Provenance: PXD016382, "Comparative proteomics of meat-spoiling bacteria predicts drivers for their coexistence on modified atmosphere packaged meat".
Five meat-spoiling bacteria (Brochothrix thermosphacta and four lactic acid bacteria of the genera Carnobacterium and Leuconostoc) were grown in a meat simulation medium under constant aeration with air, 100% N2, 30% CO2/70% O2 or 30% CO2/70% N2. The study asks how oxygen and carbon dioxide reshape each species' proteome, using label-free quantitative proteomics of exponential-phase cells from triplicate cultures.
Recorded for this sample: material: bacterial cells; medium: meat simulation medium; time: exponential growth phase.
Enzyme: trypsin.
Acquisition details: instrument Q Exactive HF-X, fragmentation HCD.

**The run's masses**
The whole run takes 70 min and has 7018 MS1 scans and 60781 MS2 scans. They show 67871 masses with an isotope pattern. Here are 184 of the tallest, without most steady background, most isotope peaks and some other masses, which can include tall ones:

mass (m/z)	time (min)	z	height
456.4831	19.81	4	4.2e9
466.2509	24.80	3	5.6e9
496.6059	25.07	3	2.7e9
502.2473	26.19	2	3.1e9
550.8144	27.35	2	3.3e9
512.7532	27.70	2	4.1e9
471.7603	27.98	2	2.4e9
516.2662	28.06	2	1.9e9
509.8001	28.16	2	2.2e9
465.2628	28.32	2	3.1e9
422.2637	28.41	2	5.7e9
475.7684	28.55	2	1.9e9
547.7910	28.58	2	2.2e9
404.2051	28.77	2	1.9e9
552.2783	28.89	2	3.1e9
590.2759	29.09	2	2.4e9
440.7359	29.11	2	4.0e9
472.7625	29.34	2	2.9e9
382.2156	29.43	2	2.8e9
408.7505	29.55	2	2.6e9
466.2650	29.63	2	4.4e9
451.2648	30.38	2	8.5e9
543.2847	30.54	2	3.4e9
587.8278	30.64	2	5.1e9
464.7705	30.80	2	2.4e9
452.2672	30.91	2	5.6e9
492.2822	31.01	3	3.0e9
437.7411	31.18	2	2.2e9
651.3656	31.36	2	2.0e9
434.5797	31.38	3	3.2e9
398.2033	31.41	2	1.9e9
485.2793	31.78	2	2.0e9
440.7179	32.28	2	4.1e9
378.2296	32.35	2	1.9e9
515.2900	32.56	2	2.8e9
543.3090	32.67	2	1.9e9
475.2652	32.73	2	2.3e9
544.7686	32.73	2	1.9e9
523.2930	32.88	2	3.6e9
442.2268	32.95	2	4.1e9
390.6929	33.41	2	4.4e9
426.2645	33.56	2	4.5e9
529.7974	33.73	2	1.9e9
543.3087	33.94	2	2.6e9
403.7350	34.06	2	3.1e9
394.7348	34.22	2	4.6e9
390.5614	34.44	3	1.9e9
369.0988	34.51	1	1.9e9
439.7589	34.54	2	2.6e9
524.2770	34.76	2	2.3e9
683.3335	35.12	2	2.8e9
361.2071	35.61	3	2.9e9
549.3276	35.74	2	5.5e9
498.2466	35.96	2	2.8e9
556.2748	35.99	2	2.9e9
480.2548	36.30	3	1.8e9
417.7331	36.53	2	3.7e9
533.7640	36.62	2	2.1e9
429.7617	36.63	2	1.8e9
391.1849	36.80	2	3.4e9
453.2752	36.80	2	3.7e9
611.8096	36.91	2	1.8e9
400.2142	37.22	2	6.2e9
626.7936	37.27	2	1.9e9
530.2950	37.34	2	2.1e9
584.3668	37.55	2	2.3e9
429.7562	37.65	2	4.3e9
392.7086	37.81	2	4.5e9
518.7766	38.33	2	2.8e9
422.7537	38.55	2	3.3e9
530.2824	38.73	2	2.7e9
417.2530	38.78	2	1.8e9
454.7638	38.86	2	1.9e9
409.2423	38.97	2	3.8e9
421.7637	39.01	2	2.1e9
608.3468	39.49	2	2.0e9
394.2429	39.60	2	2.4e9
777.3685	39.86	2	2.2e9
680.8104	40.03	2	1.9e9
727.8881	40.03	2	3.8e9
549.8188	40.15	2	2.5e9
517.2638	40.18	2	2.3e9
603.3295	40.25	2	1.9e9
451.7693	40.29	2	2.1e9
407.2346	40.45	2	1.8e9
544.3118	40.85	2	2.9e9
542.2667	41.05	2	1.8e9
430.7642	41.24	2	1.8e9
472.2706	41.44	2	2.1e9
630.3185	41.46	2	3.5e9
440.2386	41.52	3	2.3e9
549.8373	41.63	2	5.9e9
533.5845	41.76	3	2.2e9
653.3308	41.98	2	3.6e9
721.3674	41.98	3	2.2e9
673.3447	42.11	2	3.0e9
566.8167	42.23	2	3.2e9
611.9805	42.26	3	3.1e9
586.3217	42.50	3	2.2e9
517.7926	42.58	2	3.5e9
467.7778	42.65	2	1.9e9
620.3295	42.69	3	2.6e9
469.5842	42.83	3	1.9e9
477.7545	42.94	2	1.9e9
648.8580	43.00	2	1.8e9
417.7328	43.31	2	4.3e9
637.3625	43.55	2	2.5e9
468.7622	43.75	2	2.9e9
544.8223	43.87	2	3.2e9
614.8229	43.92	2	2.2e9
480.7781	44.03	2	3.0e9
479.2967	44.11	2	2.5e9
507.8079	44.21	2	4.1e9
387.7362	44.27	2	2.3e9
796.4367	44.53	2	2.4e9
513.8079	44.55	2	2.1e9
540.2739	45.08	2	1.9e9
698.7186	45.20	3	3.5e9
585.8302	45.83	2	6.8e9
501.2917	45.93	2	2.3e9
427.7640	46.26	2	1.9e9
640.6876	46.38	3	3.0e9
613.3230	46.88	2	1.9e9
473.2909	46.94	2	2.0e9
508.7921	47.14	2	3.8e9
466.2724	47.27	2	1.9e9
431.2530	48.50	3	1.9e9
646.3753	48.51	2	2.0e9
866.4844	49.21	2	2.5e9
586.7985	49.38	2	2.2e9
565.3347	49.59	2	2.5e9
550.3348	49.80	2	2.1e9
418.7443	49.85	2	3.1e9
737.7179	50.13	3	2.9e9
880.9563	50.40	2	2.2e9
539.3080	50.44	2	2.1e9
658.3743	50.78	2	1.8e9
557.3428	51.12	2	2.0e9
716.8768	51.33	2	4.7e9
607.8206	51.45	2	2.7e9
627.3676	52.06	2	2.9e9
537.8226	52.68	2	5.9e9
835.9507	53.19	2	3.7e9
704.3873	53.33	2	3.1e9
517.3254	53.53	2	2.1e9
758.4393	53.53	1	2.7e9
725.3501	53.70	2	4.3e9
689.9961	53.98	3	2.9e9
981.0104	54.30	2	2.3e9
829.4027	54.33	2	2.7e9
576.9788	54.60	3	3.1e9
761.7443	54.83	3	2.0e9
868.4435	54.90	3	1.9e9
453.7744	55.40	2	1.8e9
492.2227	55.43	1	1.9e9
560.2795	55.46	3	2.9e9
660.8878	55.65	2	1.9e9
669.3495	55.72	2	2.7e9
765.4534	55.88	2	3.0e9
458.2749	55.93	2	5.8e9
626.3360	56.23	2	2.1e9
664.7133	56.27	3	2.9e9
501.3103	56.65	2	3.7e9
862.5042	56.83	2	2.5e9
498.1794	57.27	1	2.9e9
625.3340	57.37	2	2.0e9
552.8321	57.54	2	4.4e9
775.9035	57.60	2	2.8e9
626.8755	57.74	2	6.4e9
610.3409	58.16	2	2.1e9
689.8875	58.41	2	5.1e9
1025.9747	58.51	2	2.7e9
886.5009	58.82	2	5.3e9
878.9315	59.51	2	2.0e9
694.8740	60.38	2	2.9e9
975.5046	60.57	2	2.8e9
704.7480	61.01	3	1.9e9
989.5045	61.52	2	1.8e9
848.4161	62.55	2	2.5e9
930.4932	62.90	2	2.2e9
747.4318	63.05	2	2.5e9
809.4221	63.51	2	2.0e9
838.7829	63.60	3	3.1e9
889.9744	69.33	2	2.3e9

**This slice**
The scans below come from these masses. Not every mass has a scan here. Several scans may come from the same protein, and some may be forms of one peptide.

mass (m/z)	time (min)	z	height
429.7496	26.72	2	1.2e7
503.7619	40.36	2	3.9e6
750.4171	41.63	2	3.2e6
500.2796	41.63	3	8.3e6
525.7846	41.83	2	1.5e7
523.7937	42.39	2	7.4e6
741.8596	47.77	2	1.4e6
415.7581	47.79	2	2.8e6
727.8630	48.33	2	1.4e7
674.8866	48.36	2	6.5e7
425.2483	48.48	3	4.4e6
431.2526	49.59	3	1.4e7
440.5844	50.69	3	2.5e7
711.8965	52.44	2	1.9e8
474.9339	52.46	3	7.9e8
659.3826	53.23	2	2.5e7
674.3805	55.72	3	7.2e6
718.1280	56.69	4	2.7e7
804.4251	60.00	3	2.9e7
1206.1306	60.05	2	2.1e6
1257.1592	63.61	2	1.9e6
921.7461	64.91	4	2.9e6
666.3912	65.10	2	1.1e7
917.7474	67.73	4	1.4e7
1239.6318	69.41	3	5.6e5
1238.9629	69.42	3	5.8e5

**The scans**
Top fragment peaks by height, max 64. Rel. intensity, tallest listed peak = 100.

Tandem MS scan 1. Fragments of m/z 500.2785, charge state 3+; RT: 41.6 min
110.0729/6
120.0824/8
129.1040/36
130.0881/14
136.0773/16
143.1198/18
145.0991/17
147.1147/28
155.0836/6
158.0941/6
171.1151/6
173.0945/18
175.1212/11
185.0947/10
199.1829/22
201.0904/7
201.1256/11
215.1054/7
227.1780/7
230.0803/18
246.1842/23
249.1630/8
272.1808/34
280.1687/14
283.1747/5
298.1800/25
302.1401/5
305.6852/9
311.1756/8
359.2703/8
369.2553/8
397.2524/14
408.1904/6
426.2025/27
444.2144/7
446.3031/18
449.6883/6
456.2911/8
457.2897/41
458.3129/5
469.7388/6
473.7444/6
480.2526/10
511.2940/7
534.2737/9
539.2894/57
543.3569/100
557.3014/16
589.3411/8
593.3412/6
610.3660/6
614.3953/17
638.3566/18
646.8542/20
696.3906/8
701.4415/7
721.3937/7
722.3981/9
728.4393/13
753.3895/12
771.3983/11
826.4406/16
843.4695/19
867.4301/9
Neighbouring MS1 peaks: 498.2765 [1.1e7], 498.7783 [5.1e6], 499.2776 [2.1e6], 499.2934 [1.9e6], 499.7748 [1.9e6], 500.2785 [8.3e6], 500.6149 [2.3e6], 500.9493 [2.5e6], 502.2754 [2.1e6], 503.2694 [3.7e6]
Call: EAKDLVDNAPSIVK
Certainty: fairly confident, 90%
Assigned peaks:
- 129.1040: y1-H2O
- 130.0881: y1-NH3
- 147.1147: y1
- 173.0945: a2
- 185.0947: internal-PS
- 201.0904: b2
- 201.1256: internal-SI
- 215.1054: internal-VD
- 230.0803: internal-DN
- 246.1842: y2
- 272.1808: y5 2+
- 280.1687: internal-PSI-H2O
- 298.1800: internal-PSI
- 311.1756: b3-H2O
- 359.2703: y3
- 397.2524: internal-PSIV
- 426.2025: b4-H2O
- 444.2144: b4
- 446.3031: y4
- 456.2911: internal-KDLV
- 469.7388: b9-H2O 2+
- 539.2894: b5-H2O
- 543.3569: y5
- 557.3014: b5
- 614.3953: y6
- 638.3566: b6-H2O
- 728.4393: y7
- 753.3895: b7-H2O
- 771.3983: b7
- 826.4406: y8-NH3
- 843.4695: y8
- 867.4301: b8-H2O

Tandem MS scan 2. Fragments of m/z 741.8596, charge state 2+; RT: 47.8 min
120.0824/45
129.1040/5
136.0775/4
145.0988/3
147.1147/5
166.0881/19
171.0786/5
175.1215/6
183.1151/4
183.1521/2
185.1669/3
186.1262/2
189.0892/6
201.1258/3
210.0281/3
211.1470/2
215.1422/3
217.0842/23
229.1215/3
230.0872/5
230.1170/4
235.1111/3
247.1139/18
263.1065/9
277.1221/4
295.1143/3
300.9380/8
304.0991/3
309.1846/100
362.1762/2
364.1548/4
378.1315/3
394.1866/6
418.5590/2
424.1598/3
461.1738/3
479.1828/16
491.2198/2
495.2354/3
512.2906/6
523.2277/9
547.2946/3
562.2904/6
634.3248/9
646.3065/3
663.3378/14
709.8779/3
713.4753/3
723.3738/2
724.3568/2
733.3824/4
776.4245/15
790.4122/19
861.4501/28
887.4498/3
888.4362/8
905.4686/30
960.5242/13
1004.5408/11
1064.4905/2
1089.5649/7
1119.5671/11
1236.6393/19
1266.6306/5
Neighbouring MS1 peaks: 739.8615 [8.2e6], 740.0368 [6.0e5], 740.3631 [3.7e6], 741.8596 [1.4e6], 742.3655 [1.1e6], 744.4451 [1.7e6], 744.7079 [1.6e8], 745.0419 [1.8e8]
Call: TDFDVELTS(fo)AGTAK
Certainty: tentative, 60%
Other candidates: TDFDVELTSAGT(fo)AK, doubtful, 25%
The doubt is over which residue is modified.
Assigned peaks, assuming the first:
- 120.0824: imm(F)
- 129.1040: y1-H2O
- 147.1147: y1
- 189.0892: a2
- 201.1258: y2-NH3
- 217.0842: b2
- 230.1170: internal-AGT
- 362.1762: internal-FDV
- 364.1548: b3
- 378.1315: internal-DFD
- 461.1738: b4-H2O
- 479.1828: b4
- 491.2198: internal-FDVE
- 562.2904: y6
- 646.3065: y7-NH3
- 663.3378: y7
- 776.4245: y8
- 887.4498: y9-H2O
- 888.4362: y9-NH3
- 905.4686: y9
- 1004.5408: y10
- 1119.5671: y11
- 1266.6306: y12

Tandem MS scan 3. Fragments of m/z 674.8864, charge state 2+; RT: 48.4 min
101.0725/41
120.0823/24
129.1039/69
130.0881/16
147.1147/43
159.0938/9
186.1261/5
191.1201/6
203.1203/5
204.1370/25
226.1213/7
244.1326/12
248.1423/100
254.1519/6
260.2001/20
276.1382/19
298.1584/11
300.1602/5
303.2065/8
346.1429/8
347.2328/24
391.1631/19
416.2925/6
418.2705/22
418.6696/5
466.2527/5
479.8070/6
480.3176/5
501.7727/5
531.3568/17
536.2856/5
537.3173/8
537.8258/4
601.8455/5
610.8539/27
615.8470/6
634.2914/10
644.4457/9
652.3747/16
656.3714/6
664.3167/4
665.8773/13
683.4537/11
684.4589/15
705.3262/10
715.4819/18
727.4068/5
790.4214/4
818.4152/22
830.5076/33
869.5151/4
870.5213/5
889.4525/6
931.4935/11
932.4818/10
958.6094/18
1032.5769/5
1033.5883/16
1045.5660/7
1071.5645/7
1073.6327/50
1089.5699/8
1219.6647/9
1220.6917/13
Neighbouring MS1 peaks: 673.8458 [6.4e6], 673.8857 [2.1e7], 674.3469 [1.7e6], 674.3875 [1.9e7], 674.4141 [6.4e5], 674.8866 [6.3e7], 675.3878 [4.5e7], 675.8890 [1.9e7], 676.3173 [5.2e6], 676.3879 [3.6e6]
Call: (cam)-AFDKDAIIASLK
Certainty: leaning, 75%
Assigned peaks:
- 101.0725: a1
- 120.0823: imm(F)
- 129.1039: y1-H2O
- 130.0881: y1-NH3
- 147.1147: y1
- 244.1326: internal-DK
- 248.1423: a2
- 260.2001: y2
- 276.1382: b2
- 300.1602: internal-DAI
- 347.2328: y3
- 391.1631: b3
- 418.2705: y4
- 466.2527: b8 2+
- 479.8070: y9 2+
- 501.7727: b9 2+
- 531.3568: y5
- 536.2856: b10-H2O 2+
- 537.3173: y10 2+
- 601.8455: y11-H2O 2+
- 610.8539: y11 2+
- 634.2914: b5
- 644.4457: y6
- 665.8773: prec-H2O 2+
- 705.3262: b6
- 715.4819: y7
- 790.4214: a7
- 818.4152: b7
- 830.5076: y8
- 931.4935: b8
- 958.6094: y9
- 1071.5645: b10-H2O
- 1073.6327: y10
- 1089.5699: b10
- 1220.6917: y11

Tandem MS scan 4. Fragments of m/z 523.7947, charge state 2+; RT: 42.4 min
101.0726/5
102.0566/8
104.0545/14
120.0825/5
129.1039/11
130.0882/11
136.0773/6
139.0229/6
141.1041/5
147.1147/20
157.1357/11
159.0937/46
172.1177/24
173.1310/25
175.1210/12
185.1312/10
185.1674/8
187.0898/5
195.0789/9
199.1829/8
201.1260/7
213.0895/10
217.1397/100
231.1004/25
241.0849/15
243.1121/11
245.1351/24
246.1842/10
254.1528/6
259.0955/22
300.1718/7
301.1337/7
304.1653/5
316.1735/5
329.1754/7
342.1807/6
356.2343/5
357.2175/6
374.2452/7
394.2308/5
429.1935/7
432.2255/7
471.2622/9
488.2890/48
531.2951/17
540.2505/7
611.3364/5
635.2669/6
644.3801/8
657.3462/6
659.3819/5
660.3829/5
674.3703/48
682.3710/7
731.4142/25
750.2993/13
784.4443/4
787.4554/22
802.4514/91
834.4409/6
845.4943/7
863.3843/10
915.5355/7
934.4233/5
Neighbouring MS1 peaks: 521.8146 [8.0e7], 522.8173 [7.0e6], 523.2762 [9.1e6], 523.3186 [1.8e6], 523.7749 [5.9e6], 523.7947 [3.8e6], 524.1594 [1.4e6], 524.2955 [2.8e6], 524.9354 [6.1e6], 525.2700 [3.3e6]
Call: MIASLVQER
Certainty: confident, 99%
Assigned peaks:
- 101.0726: imm(Q)
- 102.0566: imm(E)
- 104.0545: imm(M)
- 175.1210: y1
- 217.1397: a2
- 245.1351: b2
- 304.1653: y2
- 316.1735: b3
- 432.2255: y3
- 531.2951: y4
- 644.3801: y5
- 731.4142: y6
- 784.4443: y7-H2O
- 802.4514: y7
- 915.5355: y8
Likely co-fragmented peptide: EELWNQVK, 2+, precursor 523.28. Ions: y1 147.1147, y2 246.1842, b2 259.0955, y3 374.2452, y4 488.2890, y5 674.3703, y6 787.4554

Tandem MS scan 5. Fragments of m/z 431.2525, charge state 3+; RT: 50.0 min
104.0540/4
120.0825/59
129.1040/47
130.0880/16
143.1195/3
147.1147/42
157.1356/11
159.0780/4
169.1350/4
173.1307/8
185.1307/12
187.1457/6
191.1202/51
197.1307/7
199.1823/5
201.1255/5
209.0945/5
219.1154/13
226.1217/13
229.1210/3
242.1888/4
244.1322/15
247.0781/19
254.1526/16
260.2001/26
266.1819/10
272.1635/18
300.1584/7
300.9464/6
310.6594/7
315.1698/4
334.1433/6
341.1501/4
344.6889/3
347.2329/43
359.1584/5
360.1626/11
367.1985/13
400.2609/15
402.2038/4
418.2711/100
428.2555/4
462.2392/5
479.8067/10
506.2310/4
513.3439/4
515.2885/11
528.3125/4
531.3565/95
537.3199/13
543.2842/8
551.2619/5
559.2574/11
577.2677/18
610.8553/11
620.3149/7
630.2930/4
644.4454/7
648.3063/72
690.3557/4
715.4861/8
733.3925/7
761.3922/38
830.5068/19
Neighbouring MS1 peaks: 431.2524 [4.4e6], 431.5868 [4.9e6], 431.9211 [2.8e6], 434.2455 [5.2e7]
Call: AFDKDAIIASLK
Certainty: confident, 99%
Assigned peaks:
- 120.0825: imm(F)
- 129.1040: y1-H2O
- 130.0880: y1-NH3
- 147.1147: y1
- 157.1356: internal-AI-CO
- 159.0780: internal-AS
- 185.1307: internal-AI
- 191.1202: a2
- 201.1255: y4-NH3 2+
- 219.1154: b2
- 242.1888: y2-H2O
- 244.1322: internal-DK
- 254.1526: internal-IAS-H2O
- 260.2001: y2
- 266.1819: y5 2+
- 272.1635: internal-IAS
- 300.1584: internal-DAI
- 315.1698: internal-KDA
- 334.1433: b3
- 347.2329: y3
- 359.1584: internal-DKD
- 400.2609: y4-H2O
- 418.2711: y4
- 428.2555: internal-KDAI
- 462.2392: b4
- 479.8067: y9 2+
- 506.2310: internal-FDKD
- 513.3439: y5-H2O
- 528.3125: y10-H2O 2+
- 531.3565: y5
- 537.3199: y10 2+
- 559.2574: b5-H2O
- 577.2677: b5
- 610.8553: y11 2+
- 620.3149: a6
- 630.2930: b6-H2O
- 644.4454: y6
- 648.3063: b6
- 715.4861: y7
- 733.3925: a7
- 761.3922: b7
- 830.5068: y8

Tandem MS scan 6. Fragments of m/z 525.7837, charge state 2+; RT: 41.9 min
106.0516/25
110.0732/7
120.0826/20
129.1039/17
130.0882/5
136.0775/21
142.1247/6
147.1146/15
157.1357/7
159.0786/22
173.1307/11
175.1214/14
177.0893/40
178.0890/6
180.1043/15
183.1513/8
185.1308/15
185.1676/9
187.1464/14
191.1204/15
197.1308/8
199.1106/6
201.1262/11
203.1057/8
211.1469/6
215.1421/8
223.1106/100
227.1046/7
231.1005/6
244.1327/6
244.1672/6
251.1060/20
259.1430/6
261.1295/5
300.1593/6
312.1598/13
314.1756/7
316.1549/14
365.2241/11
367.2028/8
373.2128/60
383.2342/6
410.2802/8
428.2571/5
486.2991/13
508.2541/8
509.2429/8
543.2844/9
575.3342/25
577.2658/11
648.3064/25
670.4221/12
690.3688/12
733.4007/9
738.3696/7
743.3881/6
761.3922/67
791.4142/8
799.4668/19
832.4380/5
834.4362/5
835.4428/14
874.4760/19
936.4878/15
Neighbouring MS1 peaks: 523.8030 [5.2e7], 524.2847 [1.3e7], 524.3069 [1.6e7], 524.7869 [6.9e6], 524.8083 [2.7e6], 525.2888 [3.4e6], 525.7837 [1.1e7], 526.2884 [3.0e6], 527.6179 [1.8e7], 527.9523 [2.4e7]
Compared with scan 5, the neutral mass is about 241.18 Da lighter. Shared peaks include that scan's b5, b6 and b7. Shifted by that mass: scan 5's y3 to 106.0516 (y1 here), y4 to 177.0893 (y2 here).
Call: AFDKDAIIAS
Certainty: confident, 99%
Assigned peaks:
- 106.0516: y1
- 120.0826: imm(F)
- 159.0786: y2-H2O
- 177.0893: y2
- 191.1204: a2
- 300.1593: internal-DAI
- 428.2571: internal-KDAI
- 577.2658: b5
- 648.3064: b6
- 733.4007: a7
- 743.3881: b7-H2O
- 761.3922: b7
- 874.4760: b8

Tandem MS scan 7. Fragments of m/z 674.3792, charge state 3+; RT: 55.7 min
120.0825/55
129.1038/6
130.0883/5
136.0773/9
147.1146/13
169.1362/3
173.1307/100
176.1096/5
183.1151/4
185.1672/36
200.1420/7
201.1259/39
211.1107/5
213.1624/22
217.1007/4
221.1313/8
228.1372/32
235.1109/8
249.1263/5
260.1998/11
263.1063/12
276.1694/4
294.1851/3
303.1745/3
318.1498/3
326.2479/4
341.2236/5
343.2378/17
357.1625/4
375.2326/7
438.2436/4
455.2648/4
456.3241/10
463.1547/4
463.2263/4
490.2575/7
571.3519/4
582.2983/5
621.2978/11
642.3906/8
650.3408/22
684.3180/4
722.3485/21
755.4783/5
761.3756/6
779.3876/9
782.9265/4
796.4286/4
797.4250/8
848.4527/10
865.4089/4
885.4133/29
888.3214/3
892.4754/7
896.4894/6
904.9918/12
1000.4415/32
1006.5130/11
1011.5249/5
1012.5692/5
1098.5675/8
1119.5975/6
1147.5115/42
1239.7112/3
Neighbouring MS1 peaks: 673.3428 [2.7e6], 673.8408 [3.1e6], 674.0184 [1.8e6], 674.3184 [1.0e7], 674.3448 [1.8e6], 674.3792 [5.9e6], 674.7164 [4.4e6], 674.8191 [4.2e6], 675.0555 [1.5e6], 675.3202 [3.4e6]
Call: LVIMTSHNIEQLADLPVK
Certainty: fairly confident, 90%
Assigned peaks:
- 129.1038: y1-H2O
- 130.0883: y1-NH3
- 147.1146: y1
- 185.1672: a2
- 213.1624: b2
- 326.2479: b3
- 343.2378: y3
- 456.3241: y4
- 571.3519: y5
- 642.3906: y6
- 755.4783: y7
- 782.9265: y14 2+
- 848.4527: y15 2+
- 904.9918: y16 2+
- 1239.7112: y11
Likely co-fragmented peptide: SLFDYTMDDIK, 2+, precursor 674.32. Ions: b2 201.1259, y2 260.1998, b4 463.2263, y4 490.2575, y5 621.2978, y6 722.3485, y7 885.4133, y8 1000.4415, y9 1147.5115

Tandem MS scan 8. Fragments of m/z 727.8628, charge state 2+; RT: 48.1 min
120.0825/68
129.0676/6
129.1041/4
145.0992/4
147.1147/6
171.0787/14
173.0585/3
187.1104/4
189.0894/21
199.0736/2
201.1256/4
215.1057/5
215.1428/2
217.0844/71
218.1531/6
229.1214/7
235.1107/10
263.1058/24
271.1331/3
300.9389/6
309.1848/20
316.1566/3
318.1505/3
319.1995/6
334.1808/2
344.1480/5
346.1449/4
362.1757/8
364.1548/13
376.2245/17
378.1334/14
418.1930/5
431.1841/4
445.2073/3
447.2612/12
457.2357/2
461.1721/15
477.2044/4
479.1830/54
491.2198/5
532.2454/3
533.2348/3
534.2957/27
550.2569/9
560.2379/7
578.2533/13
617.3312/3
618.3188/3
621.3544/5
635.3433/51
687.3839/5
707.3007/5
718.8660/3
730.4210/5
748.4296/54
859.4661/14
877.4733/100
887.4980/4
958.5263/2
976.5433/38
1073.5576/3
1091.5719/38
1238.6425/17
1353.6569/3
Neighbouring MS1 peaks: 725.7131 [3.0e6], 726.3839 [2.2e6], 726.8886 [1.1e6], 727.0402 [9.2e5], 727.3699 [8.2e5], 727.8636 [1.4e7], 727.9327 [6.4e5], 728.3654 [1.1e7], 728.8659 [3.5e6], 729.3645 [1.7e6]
Call: TDFDVELTSAGTAK
Certainty: confident, 99%
Assigned peaks:
- 120.0825: imm(F)
- 129.0676: internal-AG
- 129.1041: y1-H2O
- 147.1147: y1
- 187.1104: internal-DV-CO
- 189.0894: a2
- 199.0736: b2-H2O
- 201.1256: y2-NH3
- 215.1057: internal-DV
- 215.1428: internal-LT
- 217.0844: b2
- 218.1531: y2
- 229.1214: internal-VE
- 235.1107: internal-DF-CO
- 263.1058: internal-DF
- 319.1995: y3
- 344.1480: internal-DVE
- 346.1449: b3-H2O
- 362.1757: internal-FDV
- 364.1548: b3
- 376.2245: y4
- 378.1334: internal-DFD
- 447.2612: y5
- 457.2357: internal-DVEL
- 461.1721: b4-H2O
- 477.2044: internal-DFDV
- 479.1830: b4
- 491.2198: internal-FDVE
- 534.2957: y6
- 550.2569: a5
- 560.2379: b5-H2O
- 578.2533: b5
- 617.3312: y7-H2O
- 618.3188: y7-NH3
- 635.3433: y7
- 707.3007: b6
- 730.4210: y8-H2O
- 748.4296: y8
- 859.4661: y9-H2O
- 877.4733: y9
- 958.5263: y10-H2O
- 976.5433: y10
- 1073.5576: y11-H2O
- 1091.5719: y11
- 1238.6425: y12

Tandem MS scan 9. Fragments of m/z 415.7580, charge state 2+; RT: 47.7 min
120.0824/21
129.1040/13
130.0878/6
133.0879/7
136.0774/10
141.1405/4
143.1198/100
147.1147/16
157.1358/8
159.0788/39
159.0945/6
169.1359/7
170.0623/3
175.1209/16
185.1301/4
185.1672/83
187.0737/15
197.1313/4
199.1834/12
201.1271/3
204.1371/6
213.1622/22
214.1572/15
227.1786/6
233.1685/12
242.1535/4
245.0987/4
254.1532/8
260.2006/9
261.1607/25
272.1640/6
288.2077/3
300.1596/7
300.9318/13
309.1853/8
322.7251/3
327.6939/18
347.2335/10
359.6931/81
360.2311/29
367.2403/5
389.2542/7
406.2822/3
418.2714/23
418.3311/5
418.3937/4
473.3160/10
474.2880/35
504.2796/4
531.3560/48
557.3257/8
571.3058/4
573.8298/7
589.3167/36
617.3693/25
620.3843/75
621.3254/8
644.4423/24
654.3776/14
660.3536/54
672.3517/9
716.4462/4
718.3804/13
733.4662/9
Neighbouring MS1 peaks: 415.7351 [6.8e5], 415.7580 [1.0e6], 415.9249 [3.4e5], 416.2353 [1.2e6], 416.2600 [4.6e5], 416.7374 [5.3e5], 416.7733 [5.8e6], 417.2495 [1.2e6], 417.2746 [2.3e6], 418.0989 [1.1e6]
Relative to scan 5, this peptide measures about 461.23 Da lighter. Recurring here: scan 5's y1, y2, y3, y4, y5 and y6. Shifted by that mass: that scan's b6 to 187.0737 (b2 here), b7 to 300.1596 (b3 here).
Call: DAIIASLK
Certainty: confident, 99%
Assigned peaks:
- 129.1040: y1-H2O
- 130.0878: y1-NH3
- 147.1147: y1
- 159.0788: a2
- 187.0737: b2
- 201.1271: y4-NH3 2+
- 260.2006: y2
- 272.1640: a3
- 300.1596: b3
- 322.7251: y6 2+
- 347.2335: y3
- 418.2714: y4
- 531.3560: y5
- 644.4423: y6

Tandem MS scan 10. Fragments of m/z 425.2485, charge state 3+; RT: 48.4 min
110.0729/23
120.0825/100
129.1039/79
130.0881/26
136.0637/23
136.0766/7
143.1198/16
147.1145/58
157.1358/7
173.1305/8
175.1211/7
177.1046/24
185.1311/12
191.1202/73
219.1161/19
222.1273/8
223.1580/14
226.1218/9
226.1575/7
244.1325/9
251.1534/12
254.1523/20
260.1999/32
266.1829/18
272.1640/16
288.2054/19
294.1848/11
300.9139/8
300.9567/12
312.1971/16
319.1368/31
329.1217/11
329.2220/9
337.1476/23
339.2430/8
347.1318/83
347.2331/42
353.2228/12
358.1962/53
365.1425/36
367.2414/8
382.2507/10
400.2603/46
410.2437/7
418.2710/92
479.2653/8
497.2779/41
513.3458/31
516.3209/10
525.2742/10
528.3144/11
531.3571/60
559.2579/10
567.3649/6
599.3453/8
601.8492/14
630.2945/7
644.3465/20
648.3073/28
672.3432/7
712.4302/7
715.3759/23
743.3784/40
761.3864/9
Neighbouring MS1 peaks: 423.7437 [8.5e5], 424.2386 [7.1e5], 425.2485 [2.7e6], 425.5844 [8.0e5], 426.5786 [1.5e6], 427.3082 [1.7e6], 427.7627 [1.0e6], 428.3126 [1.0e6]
Call: AFD(-h2o)KDAIIASLK
Certainty: tentative, 40%
Other candidates: AFDKD(-h2o)AIIASLK, tentative, 40%
The doubt is over which residue is modified.
Assigned peaks, assuming the first:
- 120.0825: imm(F)
- 129.1039: y1-H2O
- 130.0881: y1-NH3
- 147.1145: y1
- 157.1358: internal-AI-CO
- 185.1311: internal-AI
- 191.1202: a2
- 219.1161: b2
- 226.1218: internal-D(-h2o)K
- 244.1325: internal-KD
- 254.1523: internal-IAS-H2O
- 260.1999: y2
- 266.1829: y5 2+
- 272.1640: internal-IAS
- 329.2220: y3-H2O
- 347.2331: y3
- 400.2603: y4-H2O
- 418.2710: y4
- 513.3458: y5-H2O
- 528.3144: y10 2+
- 531.3571: y5
- 559.2579: b5
- 601.8492: y11 2+
- 630.2945: b6
- 743.3784: b7

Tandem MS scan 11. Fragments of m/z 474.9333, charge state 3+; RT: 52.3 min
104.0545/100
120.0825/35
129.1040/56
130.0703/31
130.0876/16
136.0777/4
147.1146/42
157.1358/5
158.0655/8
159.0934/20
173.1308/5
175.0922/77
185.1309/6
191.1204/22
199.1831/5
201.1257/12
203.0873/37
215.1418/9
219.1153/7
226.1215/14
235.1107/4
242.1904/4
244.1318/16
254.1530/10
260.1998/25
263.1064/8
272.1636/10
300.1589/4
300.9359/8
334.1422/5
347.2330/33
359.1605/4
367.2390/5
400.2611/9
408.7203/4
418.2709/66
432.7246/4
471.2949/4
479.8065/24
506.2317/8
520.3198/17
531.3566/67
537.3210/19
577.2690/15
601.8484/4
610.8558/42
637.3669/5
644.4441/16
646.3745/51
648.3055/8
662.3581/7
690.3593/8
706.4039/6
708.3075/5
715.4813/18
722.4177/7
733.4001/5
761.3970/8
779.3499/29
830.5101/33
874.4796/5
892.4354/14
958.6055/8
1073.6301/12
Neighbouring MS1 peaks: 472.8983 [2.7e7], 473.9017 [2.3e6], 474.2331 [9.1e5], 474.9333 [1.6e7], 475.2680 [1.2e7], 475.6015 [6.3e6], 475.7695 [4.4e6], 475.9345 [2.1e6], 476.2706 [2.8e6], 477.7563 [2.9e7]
Against scan 5, this peptide measures about 131.04 Da heavier. The peaks in common include that scan's y4, y5, y6, y7, y8, y9 2+, y10 2+ and y11 2+. Moved by the same mass: scan 5's b5 to 708.3075 (b6 here), b6 to 779.3499 (b7 here), b7 to 892.4354 (b8 here).
Call: MAFDKDAIIASLK
Certainty: confident, 99%
Assigned peaks:
- 104.0545: imm(M)
- 120.0825: imm(F)
- 129.1040: y1-H2O
- 130.0876: y1-NH3
- 147.1146: y1
- 157.1358: internal-AI-CO
- 175.0922: a2
- 185.1309: internal-AI
- 191.1204: internal-AF-CO
- 201.1257: y4-NH3 2+
- 203.0873: b2
- 219.1153: internal-AF
- 235.1107: internal-FD-CO
- 242.1904: y2-H2O
- 244.1318: internal-DK
- 254.1530: internal-IAS-H2O
- 260.1998: y2
- 263.1064: internal-FD
- 272.1636: internal-IAS
- 300.1589: internal-DAI
- 334.1422: internal-AFD
- 347.2330: y3
- 359.1605: internal-DKD
- 400.2611: y4-H2O
- 418.2709: y4
- 471.2949: y9-NH3 2+
- 479.8065: y9 2+
- 506.2317: internal-FDKD
- 531.3566: y5
- 537.3210: y10 2+
- 601.8484: y11-H2O 2+
- 610.8558: y11 2+
- 637.3669: y12-H2O 2+
- 644.4441: y6
- 646.3745: y12 2+
- 708.3075: b6
- 715.4813: y7
- 779.3499: b7
- 830.5101: y8
- 892.4354: b8
- 958.6055: y9
- 1073.6301: y10

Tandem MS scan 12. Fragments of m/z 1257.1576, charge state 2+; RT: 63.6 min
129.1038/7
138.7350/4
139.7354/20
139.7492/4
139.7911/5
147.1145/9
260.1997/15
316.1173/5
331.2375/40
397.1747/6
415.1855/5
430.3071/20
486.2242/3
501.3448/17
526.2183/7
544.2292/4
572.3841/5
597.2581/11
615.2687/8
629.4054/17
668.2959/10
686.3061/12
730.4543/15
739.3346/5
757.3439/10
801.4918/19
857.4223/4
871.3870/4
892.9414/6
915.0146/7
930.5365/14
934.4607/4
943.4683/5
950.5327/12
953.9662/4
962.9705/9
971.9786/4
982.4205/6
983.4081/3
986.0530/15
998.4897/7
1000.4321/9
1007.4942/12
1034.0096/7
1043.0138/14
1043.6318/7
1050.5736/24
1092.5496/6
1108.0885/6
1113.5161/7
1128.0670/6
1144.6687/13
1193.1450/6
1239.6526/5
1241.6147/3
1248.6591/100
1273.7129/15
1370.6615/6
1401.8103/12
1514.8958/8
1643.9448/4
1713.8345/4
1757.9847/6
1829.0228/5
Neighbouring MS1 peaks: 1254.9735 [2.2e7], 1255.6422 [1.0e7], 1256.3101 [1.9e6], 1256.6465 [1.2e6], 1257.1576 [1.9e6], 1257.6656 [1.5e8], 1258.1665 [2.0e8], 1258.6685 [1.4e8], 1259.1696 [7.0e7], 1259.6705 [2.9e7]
Call: unassigned

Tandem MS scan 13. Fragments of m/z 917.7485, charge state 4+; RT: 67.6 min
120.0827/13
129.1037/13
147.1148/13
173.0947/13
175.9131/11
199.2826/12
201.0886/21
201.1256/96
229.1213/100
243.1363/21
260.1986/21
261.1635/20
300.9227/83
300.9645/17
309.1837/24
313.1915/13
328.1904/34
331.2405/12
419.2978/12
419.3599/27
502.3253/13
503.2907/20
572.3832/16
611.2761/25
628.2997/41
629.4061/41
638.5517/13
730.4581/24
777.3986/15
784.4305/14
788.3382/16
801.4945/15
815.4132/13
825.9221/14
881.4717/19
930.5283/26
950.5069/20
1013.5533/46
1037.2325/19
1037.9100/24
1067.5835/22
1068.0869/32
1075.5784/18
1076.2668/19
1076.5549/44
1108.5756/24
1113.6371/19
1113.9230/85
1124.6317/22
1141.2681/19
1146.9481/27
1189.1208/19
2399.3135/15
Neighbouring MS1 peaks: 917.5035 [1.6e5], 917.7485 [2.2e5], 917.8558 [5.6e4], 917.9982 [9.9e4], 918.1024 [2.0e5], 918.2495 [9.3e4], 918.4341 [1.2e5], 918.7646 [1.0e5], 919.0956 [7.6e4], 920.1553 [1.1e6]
Call: DLVDNAPSIVKEGLDEAAANELKETLEATGAAVALK isolated at M+2
Certainty: leaning, 70%
Other candidates: DLVDNAPSIVKEGLDEAAAN(deam)ELKETLEATGAAVALK isolated at M+1, doubtful, 20%
A deamidated peptide is hard to tell from a heavier isotope of the unmodified one.
Assigned peaks, assuming the first:
- 129.1037: y1-H2O
- 147.1148: y1
- 173.0947: internal-AT
- 201.0886: internal-EA
- 201.1256: a2
- 229.1213: b2
- 243.1363: internal-EL
- 260.1986: y2
- 313.1915: internal-AAVA
- 328.1904: b3
- 331.2405: y3
- 572.3832: y6
- 611.2761: b6-NH3
- 628.2997: b6
- 629.4061: y7
- 730.4581: y8
- 801.4945: y9
- 881.4717: y26 3+
- 930.5283: y10
- 950.5069: y19 2+
- 1013.5533: y30 3+
- 1037.2325: y31 3+
- 1076.5549: b21 2+

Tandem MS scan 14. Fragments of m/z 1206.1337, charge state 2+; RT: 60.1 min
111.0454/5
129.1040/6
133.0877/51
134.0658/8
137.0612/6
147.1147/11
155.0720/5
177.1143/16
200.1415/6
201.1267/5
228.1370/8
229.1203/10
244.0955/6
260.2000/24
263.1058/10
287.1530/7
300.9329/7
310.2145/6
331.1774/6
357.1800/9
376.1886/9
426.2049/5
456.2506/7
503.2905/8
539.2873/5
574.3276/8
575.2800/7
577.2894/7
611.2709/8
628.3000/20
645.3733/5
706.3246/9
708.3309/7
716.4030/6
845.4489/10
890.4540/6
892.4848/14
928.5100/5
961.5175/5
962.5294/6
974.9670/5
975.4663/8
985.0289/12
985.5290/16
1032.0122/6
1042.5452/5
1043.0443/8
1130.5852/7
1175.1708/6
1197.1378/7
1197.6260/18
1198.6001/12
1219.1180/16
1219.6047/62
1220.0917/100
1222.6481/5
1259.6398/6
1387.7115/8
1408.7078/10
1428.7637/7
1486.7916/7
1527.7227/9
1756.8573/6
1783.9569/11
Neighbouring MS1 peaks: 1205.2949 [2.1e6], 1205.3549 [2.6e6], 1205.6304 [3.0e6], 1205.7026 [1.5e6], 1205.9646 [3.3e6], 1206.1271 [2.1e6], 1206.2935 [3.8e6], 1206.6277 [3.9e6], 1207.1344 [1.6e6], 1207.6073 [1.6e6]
Call: DLVDNAPSIVKEGLDEAAANELK
Certainty: confident, 99%
Assigned peaks:
- 129.1040: y1-H2O
- 147.1147: y1
- 201.1267: a2
- 229.1203: b2
- 260.2000: y2
- 357.1800: internal-NEL
- 503.2905: y4
- 574.3276: y5
- 611.2709: b6-NH3
- 628.3000: b6
- 645.3733: y6
- 708.3309: b7-NH3
- 716.4030: y7
- 845.4489: y8
- 892.4848: y17 2+
- 985.0289: y19 2+
- 985.5290: y19 2+ iso1
- 1042.5452: y20 2+
- 1043.0443: y20 2+ iso1
- 1130.5852: y11
- 1197.1378: prec-H2O 2+
- 1197.6260: prec-NH3 2+
- 1259.6398: y12
- 1387.7115: y13
- 1486.7916: y14
- 1783.9569: y17

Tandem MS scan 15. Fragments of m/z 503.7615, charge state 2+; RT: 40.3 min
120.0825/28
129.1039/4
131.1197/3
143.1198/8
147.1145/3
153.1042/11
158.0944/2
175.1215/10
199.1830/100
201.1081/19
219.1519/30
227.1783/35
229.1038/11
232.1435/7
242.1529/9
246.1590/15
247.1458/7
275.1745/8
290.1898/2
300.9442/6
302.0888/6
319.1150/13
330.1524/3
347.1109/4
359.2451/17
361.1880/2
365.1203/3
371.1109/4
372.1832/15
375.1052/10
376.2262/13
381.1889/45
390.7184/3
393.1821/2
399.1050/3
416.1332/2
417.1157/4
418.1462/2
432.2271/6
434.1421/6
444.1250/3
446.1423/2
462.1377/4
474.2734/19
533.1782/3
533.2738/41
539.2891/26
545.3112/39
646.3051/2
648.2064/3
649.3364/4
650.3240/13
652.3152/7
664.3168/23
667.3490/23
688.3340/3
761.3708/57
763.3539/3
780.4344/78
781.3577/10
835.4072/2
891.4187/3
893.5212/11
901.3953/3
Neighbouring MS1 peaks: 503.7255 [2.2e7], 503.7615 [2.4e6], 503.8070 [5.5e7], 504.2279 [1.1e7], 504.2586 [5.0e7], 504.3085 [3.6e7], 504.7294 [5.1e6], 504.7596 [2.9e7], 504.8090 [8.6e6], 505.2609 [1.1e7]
Call: unidentified

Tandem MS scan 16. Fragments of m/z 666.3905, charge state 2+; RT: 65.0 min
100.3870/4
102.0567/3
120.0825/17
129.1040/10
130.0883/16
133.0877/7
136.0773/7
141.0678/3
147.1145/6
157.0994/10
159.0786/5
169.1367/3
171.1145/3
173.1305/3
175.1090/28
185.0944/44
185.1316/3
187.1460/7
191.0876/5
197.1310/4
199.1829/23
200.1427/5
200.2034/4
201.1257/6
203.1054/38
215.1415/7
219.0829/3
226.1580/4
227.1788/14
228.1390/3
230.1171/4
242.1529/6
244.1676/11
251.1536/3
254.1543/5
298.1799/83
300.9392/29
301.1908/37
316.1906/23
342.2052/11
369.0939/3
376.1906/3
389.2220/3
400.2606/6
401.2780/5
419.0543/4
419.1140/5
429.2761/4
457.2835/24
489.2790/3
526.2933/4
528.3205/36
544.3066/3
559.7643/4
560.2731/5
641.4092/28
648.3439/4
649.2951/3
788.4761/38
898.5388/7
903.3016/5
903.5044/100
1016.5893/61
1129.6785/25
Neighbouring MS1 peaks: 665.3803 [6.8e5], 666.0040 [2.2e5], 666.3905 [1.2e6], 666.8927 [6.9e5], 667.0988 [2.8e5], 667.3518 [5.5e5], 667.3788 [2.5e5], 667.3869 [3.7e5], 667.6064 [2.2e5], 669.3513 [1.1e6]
Call: TTLLDFIAGVGPK
Certainty: confident, 99%
Assigned peaks:
- 120.0825: imm(F)
- 129.1040: y1-H2O
- 130.0883: y1-NH3
- 147.1145: y1
- 157.0994: internal-GV
- 175.1090: a2
- 185.0944: b2-H2O
- 185.1316: internal-IA
- 187.1460: internal-TL-CO
- 197.1310: internal-TL-H2O
- 199.1829: internal-LL-CO
- 203.1054: b2
- 215.1415: internal-TL
- 226.1580: y2-H2O
- 227.1788: internal-LL
- 228.1390: internal-AGV
- 242.1529: internal-IAG
- 244.1676: y2
- 254.1543: internal-VGP
- 298.1799: b3-H2O
- 301.1908: y3
- 316.1906: b3
- 342.2052: internal-LLD
- 376.1906: internal-LDF
- 389.2220: internal-FIAG
- 400.2606: y4
- 401.2780: a4
- 429.2761: b4
- 457.2835: y5
- 489.2790: internal-LLDF
- 526.2933: b5-H2O
- 528.3205: y6
- 544.3066: b5
- 641.4092: y7
- 788.4761: y8
- 903.5044: y9
- 1016.5893: y10
- 1129.6785: y11

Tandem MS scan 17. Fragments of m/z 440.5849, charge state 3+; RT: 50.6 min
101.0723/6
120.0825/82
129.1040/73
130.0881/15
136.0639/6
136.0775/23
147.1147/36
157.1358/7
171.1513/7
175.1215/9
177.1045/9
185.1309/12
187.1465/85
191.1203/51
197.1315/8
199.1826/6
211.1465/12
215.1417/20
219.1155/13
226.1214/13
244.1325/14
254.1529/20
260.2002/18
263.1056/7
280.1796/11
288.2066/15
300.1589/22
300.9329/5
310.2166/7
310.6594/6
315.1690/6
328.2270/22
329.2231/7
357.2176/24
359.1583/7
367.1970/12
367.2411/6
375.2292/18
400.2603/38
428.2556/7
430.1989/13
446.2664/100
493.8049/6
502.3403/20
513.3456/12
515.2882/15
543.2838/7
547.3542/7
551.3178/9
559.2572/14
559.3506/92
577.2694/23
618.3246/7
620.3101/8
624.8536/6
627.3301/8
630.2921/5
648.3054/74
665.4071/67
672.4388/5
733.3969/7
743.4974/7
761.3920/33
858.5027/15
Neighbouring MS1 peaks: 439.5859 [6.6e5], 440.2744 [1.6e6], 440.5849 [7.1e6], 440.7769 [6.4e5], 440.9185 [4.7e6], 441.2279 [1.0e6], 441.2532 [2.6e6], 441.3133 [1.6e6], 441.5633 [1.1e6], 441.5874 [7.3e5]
Relative to scan 5, the neutral mass is about 28.00 Da heavier. The peaks in common include that scan's b2, b5, b6, b7, y1 and y2. Shifted by that mass, divided by the ion's charge: that scan's y3 to 375.2292, y4 to 446.2664, y5 to 559.3506, y5 2+ to 280.1796, y6 to 672.4388.
Call: AFDKDAIIAS(fo)LK
Certainty: fairly confident, 90%
Assigned peaks:
- 120.0825: imm(F)
- 129.1040: y1-H2O
- 130.0881: y1-NH3
- 147.1147: y1
- 157.1358: internal-AI-CO
- 185.1309: internal-AI
- 191.1203: a2
- 219.1155: b2
- 244.1325: internal-DK
- 260.2002: y2
- 263.1056: internal-FD
- 280.1796: y5 2+
- 300.1589: internal-DAI
- 315.1690: internal-KDA
- 357.2176: y3-H2O
- 359.1583: internal-DKD
- 375.2292: y3
- 428.2556: y4-H2O
- 430.1989: internal-DKDA
- 446.2664: y4
- 493.8049: y9 2+
- 551.3178: y10 2+
- 559.2572: b5-H2O
- 559.3506: y5
- 577.2694: b5
- 620.3101: a6
- 624.8536: y11 2+
- 630.2921: b6-H2O
- 648.3054: b6
- 672.4388: y6
- 733.3969: a7
- 761.3920: b7
- 858.5027: y8

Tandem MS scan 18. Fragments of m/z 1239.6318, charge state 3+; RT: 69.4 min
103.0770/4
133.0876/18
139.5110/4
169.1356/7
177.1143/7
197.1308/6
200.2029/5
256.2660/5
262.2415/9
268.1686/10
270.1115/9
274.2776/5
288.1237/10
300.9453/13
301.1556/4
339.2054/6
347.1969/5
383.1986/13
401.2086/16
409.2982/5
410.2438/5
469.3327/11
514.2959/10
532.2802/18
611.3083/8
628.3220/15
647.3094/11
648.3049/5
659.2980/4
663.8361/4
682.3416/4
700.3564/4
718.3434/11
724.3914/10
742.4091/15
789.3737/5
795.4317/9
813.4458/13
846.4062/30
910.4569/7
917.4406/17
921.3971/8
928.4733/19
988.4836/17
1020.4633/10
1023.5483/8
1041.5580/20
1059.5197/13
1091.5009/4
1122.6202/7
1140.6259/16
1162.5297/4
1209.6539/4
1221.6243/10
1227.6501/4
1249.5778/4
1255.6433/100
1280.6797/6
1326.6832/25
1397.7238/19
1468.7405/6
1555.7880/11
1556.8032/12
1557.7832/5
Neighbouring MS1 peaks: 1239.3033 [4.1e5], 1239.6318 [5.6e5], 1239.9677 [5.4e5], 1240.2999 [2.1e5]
Call: DATILDLADLVSAIEEEFDVSAAAPVAAAGAADGGAAEK isolated at M+2
Certainty: confident, 99%
Assigned peaks:
- 169.1356: internal-PV-CO
- 197.1308: internal-PV
- 268.1686: internal-APV
- 270.1115: b3-H2O
- 288.1237: b3
- 301.1556: internal-SAAA
- 339.2054: internal-AAPV
- 347.1969: y3
- 383.1986: b4-H2O
- 401.2086: b4
- 410.2438: internal-PVAAA
- 514.2959: b5
- 532.2802: y6
- 611.3083: b6-H2O
- 628.3220: y15 2+
- 647.3094: y7
- 663.8361: y16 2+
- 718.3434: y8
- 724.3914: b7-H2O
- 742.4091: b7
- 789.3737: y9
- 795.4317: b8-H2O
- 813.4458: b8
- 846.4062: y10
- 910.4569: b9-H2O
- 917.4406: y11
- 928.4733: b9
- 988.4836: y12
- 1023.5483: b10-H2O
- 1041.5580: b10
- 1059.5197: y13
- 1122.6202: b11-H2O
- 1140.6259: b11
- 1209.6539: b12-H2O
- 1227.6501: b12
- 1255.6433: y15
- 1280.6797: b13-H2O
- 1326.6832: y16
- 1397.7238: y17
- 1468.7405: y18
- 1555.7880: y19
- 1556.8032: y19 iso1

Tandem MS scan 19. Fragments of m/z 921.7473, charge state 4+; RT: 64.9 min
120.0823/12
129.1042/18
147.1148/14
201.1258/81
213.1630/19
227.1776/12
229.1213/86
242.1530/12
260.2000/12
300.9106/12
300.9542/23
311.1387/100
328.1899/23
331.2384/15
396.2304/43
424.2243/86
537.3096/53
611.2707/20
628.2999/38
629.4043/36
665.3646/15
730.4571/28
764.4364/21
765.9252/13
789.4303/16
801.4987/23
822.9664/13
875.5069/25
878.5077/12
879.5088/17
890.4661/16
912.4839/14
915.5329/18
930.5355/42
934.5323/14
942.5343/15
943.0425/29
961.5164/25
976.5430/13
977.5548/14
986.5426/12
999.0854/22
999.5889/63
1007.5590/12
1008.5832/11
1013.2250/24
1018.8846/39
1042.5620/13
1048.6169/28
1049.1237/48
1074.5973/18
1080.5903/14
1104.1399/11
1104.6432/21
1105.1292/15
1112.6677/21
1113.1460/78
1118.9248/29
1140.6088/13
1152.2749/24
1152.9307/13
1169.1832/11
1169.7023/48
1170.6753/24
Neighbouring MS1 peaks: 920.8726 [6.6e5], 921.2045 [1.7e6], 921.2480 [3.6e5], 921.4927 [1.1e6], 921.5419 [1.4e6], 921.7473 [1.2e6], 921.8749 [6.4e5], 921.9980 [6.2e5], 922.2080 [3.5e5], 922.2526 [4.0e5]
Call: DLVDNAPSIVKEGLDEAAANELKETLEATGASVALK isolated at M+2
Certainty: fairly confident, 85%
Assigned peaks:
- 129.1042: y1-H2O
- 147.1148: y1
- 201.1258: a2
- 229.1213: b2
- 260.2000: y2
- 328.1899: b3
- 331.2384: y3
- 611.2707: b6-NH3
- 628.2999: b6
- 986.5426: y29 3+
- 1018.8846: y30 3+
- 1042.5620: y31 3+
- 1080.5903: y32 3+
- 1118.9248: y33 3+

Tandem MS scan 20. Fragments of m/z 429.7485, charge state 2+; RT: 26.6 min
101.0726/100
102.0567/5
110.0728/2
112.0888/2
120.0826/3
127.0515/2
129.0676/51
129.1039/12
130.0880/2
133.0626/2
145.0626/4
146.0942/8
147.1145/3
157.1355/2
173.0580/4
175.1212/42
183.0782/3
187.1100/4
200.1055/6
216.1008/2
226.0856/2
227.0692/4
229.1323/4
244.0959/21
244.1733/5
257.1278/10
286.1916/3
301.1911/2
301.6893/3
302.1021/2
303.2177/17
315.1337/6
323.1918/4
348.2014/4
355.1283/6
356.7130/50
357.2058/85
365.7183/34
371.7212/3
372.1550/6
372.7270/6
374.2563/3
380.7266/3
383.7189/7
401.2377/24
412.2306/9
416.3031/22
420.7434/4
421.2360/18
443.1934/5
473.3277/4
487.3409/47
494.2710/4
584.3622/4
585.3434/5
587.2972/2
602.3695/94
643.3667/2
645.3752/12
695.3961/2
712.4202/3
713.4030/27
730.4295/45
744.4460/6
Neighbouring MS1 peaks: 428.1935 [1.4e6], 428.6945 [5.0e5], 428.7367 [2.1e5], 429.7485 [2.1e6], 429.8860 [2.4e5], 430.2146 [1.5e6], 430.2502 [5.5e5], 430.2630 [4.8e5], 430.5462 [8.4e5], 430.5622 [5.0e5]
Call: QQDALRK
Certainty: tentative, 55%
Other candidates: QQDARLK, doubtful, 20%
The order of two neighbouring residues is in doubt.
Assigned peaks, assuming the first:
- 101.0726: a1
- 112.0888: imm(R-NH3)
- 129.1039: y1-H2O
- 130.0880: y1-NH3
- 147.1145: y1
- 216.1008: internal-QD-CO
- 229.1323: a2
- 244.0959: internal-QD
- 244.1733: y4 2+
- 257.1278: b2
- 286.1916: y2-NH3
- 301.6893: y5 2+
- 303.2177: y2
- 315.1337: internal-QDA
- 355.1283: b3-NH3
- 356.7130: y6-H2O 2+
- 357.2058: y6-NH3 2+
- 365.7183: y6 2+
- 372.1550: b3
- 416.3031: y3
- 420.7434: prec-H2O 2+
- 421.2360: prec-NH3 2+
- 443.1934: b4
- 487.3409: y4
- 584.3622: y5-H2O
- 585.3434: y5-NH3
- 602.3695: y5
- 712.4202: y6-H2O
- 713.4030: y6-NH3
- 730.4295: y6
Likely co-fragmented peptide: NGENQVGDVAKR, 3+, precursor 429.56. Ions: y1 175.1212, y3 374.2563, y4 473.3277, y6 645.3752, y7 744.4460

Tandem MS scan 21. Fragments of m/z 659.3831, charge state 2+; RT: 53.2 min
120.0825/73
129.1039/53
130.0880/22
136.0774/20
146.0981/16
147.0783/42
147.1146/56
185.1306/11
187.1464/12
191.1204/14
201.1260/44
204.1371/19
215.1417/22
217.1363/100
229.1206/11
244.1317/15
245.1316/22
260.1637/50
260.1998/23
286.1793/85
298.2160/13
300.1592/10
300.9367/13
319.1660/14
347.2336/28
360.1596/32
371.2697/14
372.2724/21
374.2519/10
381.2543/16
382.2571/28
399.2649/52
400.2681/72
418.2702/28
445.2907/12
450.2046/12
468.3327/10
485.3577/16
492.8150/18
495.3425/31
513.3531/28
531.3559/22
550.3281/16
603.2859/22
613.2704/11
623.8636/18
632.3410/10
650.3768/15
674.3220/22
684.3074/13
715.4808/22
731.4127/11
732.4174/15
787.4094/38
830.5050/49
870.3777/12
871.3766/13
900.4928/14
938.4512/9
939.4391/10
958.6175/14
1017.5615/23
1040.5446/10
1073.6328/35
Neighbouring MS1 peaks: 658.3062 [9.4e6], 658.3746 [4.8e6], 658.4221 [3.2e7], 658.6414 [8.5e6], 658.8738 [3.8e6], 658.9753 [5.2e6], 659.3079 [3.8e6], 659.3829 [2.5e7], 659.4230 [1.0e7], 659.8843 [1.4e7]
Against scan 5, this peptide measures about 26.02 Da heavier. The peaks in common include that scan's y1, y2, y3, y4, y5, y7 and y8. Shifted by that mass: that scan's b2 to 245.1316, b3 to 360.1596, b5 to 603.2859, b6 to 674.3220, b7 to 787.4094.
Call: (+26)-AFDKDAIIASLK
Certainty: tentative, 60%
Assigned peaks:
- 120.0825: imm(F)
- 129.1039: y1-H2O
- 130.0880: y1-NH3
- 147.1146: y1
- 217.1363: a2
- 245.1316: b2
- 260.1998: y2
- 298.2160: internal-AII
- 300.1592: internal-DAI
- 347.2336: y3
- 360.1596: b3
- 418.2702: y4
- 531.3559: y5
- 603.2859: b5
- 650.3768: prec-H2O 2+
- 674.3220: b6
- 715.4808: y7
- 787.4094: b7
- 830.5050: y8
- 900.4928: b8
- 1040.5446: b10-H2O
- 1073.6328: y10

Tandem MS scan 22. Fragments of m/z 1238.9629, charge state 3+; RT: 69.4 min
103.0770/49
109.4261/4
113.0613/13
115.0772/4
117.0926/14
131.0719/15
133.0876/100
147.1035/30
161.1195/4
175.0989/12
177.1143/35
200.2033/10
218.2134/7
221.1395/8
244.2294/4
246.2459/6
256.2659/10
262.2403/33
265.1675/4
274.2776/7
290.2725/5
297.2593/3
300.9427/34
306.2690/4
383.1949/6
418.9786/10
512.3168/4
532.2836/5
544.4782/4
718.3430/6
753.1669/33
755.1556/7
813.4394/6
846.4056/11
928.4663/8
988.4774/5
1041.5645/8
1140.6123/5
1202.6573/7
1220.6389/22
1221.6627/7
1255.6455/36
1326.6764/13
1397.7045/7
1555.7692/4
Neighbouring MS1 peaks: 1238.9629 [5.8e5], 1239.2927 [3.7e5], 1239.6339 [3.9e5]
Call: DATILDLADLVSAIEEEFDVSAAAPVAAAGAADGGAAEK
Certainty: fairly confident, 90%
Assigned peaks:
- 383.1949: b4-H2O
- 532.2836: y6
- 718.3430: y8
- 813.4394: b8
- 846.4056: y10
- 928.4663: b9
- 988.4774: y12
- 1041.5645: b10
- 1140.6123: b11
- 1255.6455: y15
- 1326.6764: y16
- 1397.7045: y17
- 1555.7692: y19

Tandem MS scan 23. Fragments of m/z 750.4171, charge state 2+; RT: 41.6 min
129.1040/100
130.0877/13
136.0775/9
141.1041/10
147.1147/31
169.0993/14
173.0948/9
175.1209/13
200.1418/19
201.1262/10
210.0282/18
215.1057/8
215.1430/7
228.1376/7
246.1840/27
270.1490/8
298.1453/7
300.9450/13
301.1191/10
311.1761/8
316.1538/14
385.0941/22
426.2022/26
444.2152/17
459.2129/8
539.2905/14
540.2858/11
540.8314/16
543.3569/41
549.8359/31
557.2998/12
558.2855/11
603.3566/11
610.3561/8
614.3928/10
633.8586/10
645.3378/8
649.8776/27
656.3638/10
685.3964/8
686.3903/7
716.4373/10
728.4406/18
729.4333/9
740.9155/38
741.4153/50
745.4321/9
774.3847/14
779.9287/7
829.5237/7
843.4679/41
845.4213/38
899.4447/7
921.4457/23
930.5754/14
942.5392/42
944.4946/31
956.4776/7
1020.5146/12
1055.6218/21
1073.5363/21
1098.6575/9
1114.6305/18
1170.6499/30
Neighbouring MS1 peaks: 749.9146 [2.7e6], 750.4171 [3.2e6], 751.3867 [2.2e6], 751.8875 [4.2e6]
Call: EAKDLVDNAPSIVK isolated at M+1
Certainty: confident, 99%
Assigned peaks:
- 129.1040: y1-H2O
- 130.0877: y1-NH3
- 147.1147: y1
- 173.0948: a2
- 246.1840: y2
- 301.1191: internal-DNA
- 311.1761: b3-H2O
- 426.2022: b4-H2O
- 444.2152: b4
- 539.2905: b5-H2O
- 543.3569: y5
- 557.2998: b5
- 614.3928: y6
- 649.8776: y12 2+
- 656.3638: b6
- 685.3964: y13 2+
- 728.4406: y7
- 740.9155: prec-H2O 2+
- 741.4153: prec-H2O 2+ iso1
- 843.4679: y8
- 942.5392: y9
- 956.4776: b9
- 1055.6218: y10
- 1170.6499: y11

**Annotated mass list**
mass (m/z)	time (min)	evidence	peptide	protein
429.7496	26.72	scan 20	QQDALRK (uncertain)	-
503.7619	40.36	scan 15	unknown	-
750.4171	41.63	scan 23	EAKDLVDNAPSIVK isolated at M+1	rplL
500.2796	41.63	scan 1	EAKDLVDNAPSIVK	rplL
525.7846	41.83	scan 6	AFDKDAIIAS	rplL
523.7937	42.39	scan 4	MIASLVQER	ATP-binding cassette domain-containing protein (A0AB35FZ77)
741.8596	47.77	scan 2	TDFDVELTS(fo)AGTAK (site uncertain)	rplL
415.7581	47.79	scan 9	DAIIASLK	rplL
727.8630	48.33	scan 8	TDFDVELTSAGTAK	rplL
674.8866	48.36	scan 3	(cam)-AFDKDAIIASLK (uncertain)	rplL, if the peptide is right
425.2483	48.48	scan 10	AFD(-h2o)KDAIIASLK (only a guess)	rplL, if the peptide is right
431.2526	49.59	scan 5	AFDKDAIIASLK	rplL
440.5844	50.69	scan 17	AFDKDAIIAS(fo)LK	rplL
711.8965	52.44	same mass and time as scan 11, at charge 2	MAFDKDAIIASLK	rplL
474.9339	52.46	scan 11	MAFDKDAIIASLK	rplL
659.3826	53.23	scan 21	(+26)-AFDKDAIIASLK (uncertain)	rplL, if the peptide is right
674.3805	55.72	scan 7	LVIMTSHNIEQLADLPVK	ATP-binding cassette domain-containing protein (A0AB35FZ77)
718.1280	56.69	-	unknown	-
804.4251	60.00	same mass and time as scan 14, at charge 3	DLVDNAPSIVKEGLDEAAANELK	rplL
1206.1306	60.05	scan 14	DLVDNAPSIVKEGLDEAAANELK	rplL
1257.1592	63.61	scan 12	unknown	-
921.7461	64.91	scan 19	DLVDNAPSIVKEGLDEAAANELKETLEATGASVALK isolated at M+2	a variant or close relative of rplL
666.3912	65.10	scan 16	TTLLDFIAGVGPK	ATP-binding cassette domain-containing protein (A0AB35FZ77)
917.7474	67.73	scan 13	DLVDNAPSIVKEGLDEAAANELKETLEATGAAVALK isolated at M+2 (uncertain)	rplL
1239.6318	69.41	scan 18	DATILDLADLVSAIEEEFDVSAAAPVAAAGAADGGAAEK isolated at M+2	a variant or close relative of rplL
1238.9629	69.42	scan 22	DATILDLADLVSAIEEEFDVSAAAPVAAAGAADGGAAEK	a variant or close relative of rplL

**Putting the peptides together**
- Scans 1, 2, 5, 6, 8, 9, 11, 13, 14, 17, 18, 19, 22 and 23: 10 peptides of Large ribosomal subunit protein bL12 (rplL, A0AB35G103) or of its close relatives. Scans 3, 10 and 21 may belong here too.
- Scans 4, 7 and 16: 3 peptides of ATP-binding cassette domain-containing protein (KII88_05060, A0AB35FZ77). These scans cover residues 40-52, 164-172 and 175-192 of its 197 residues.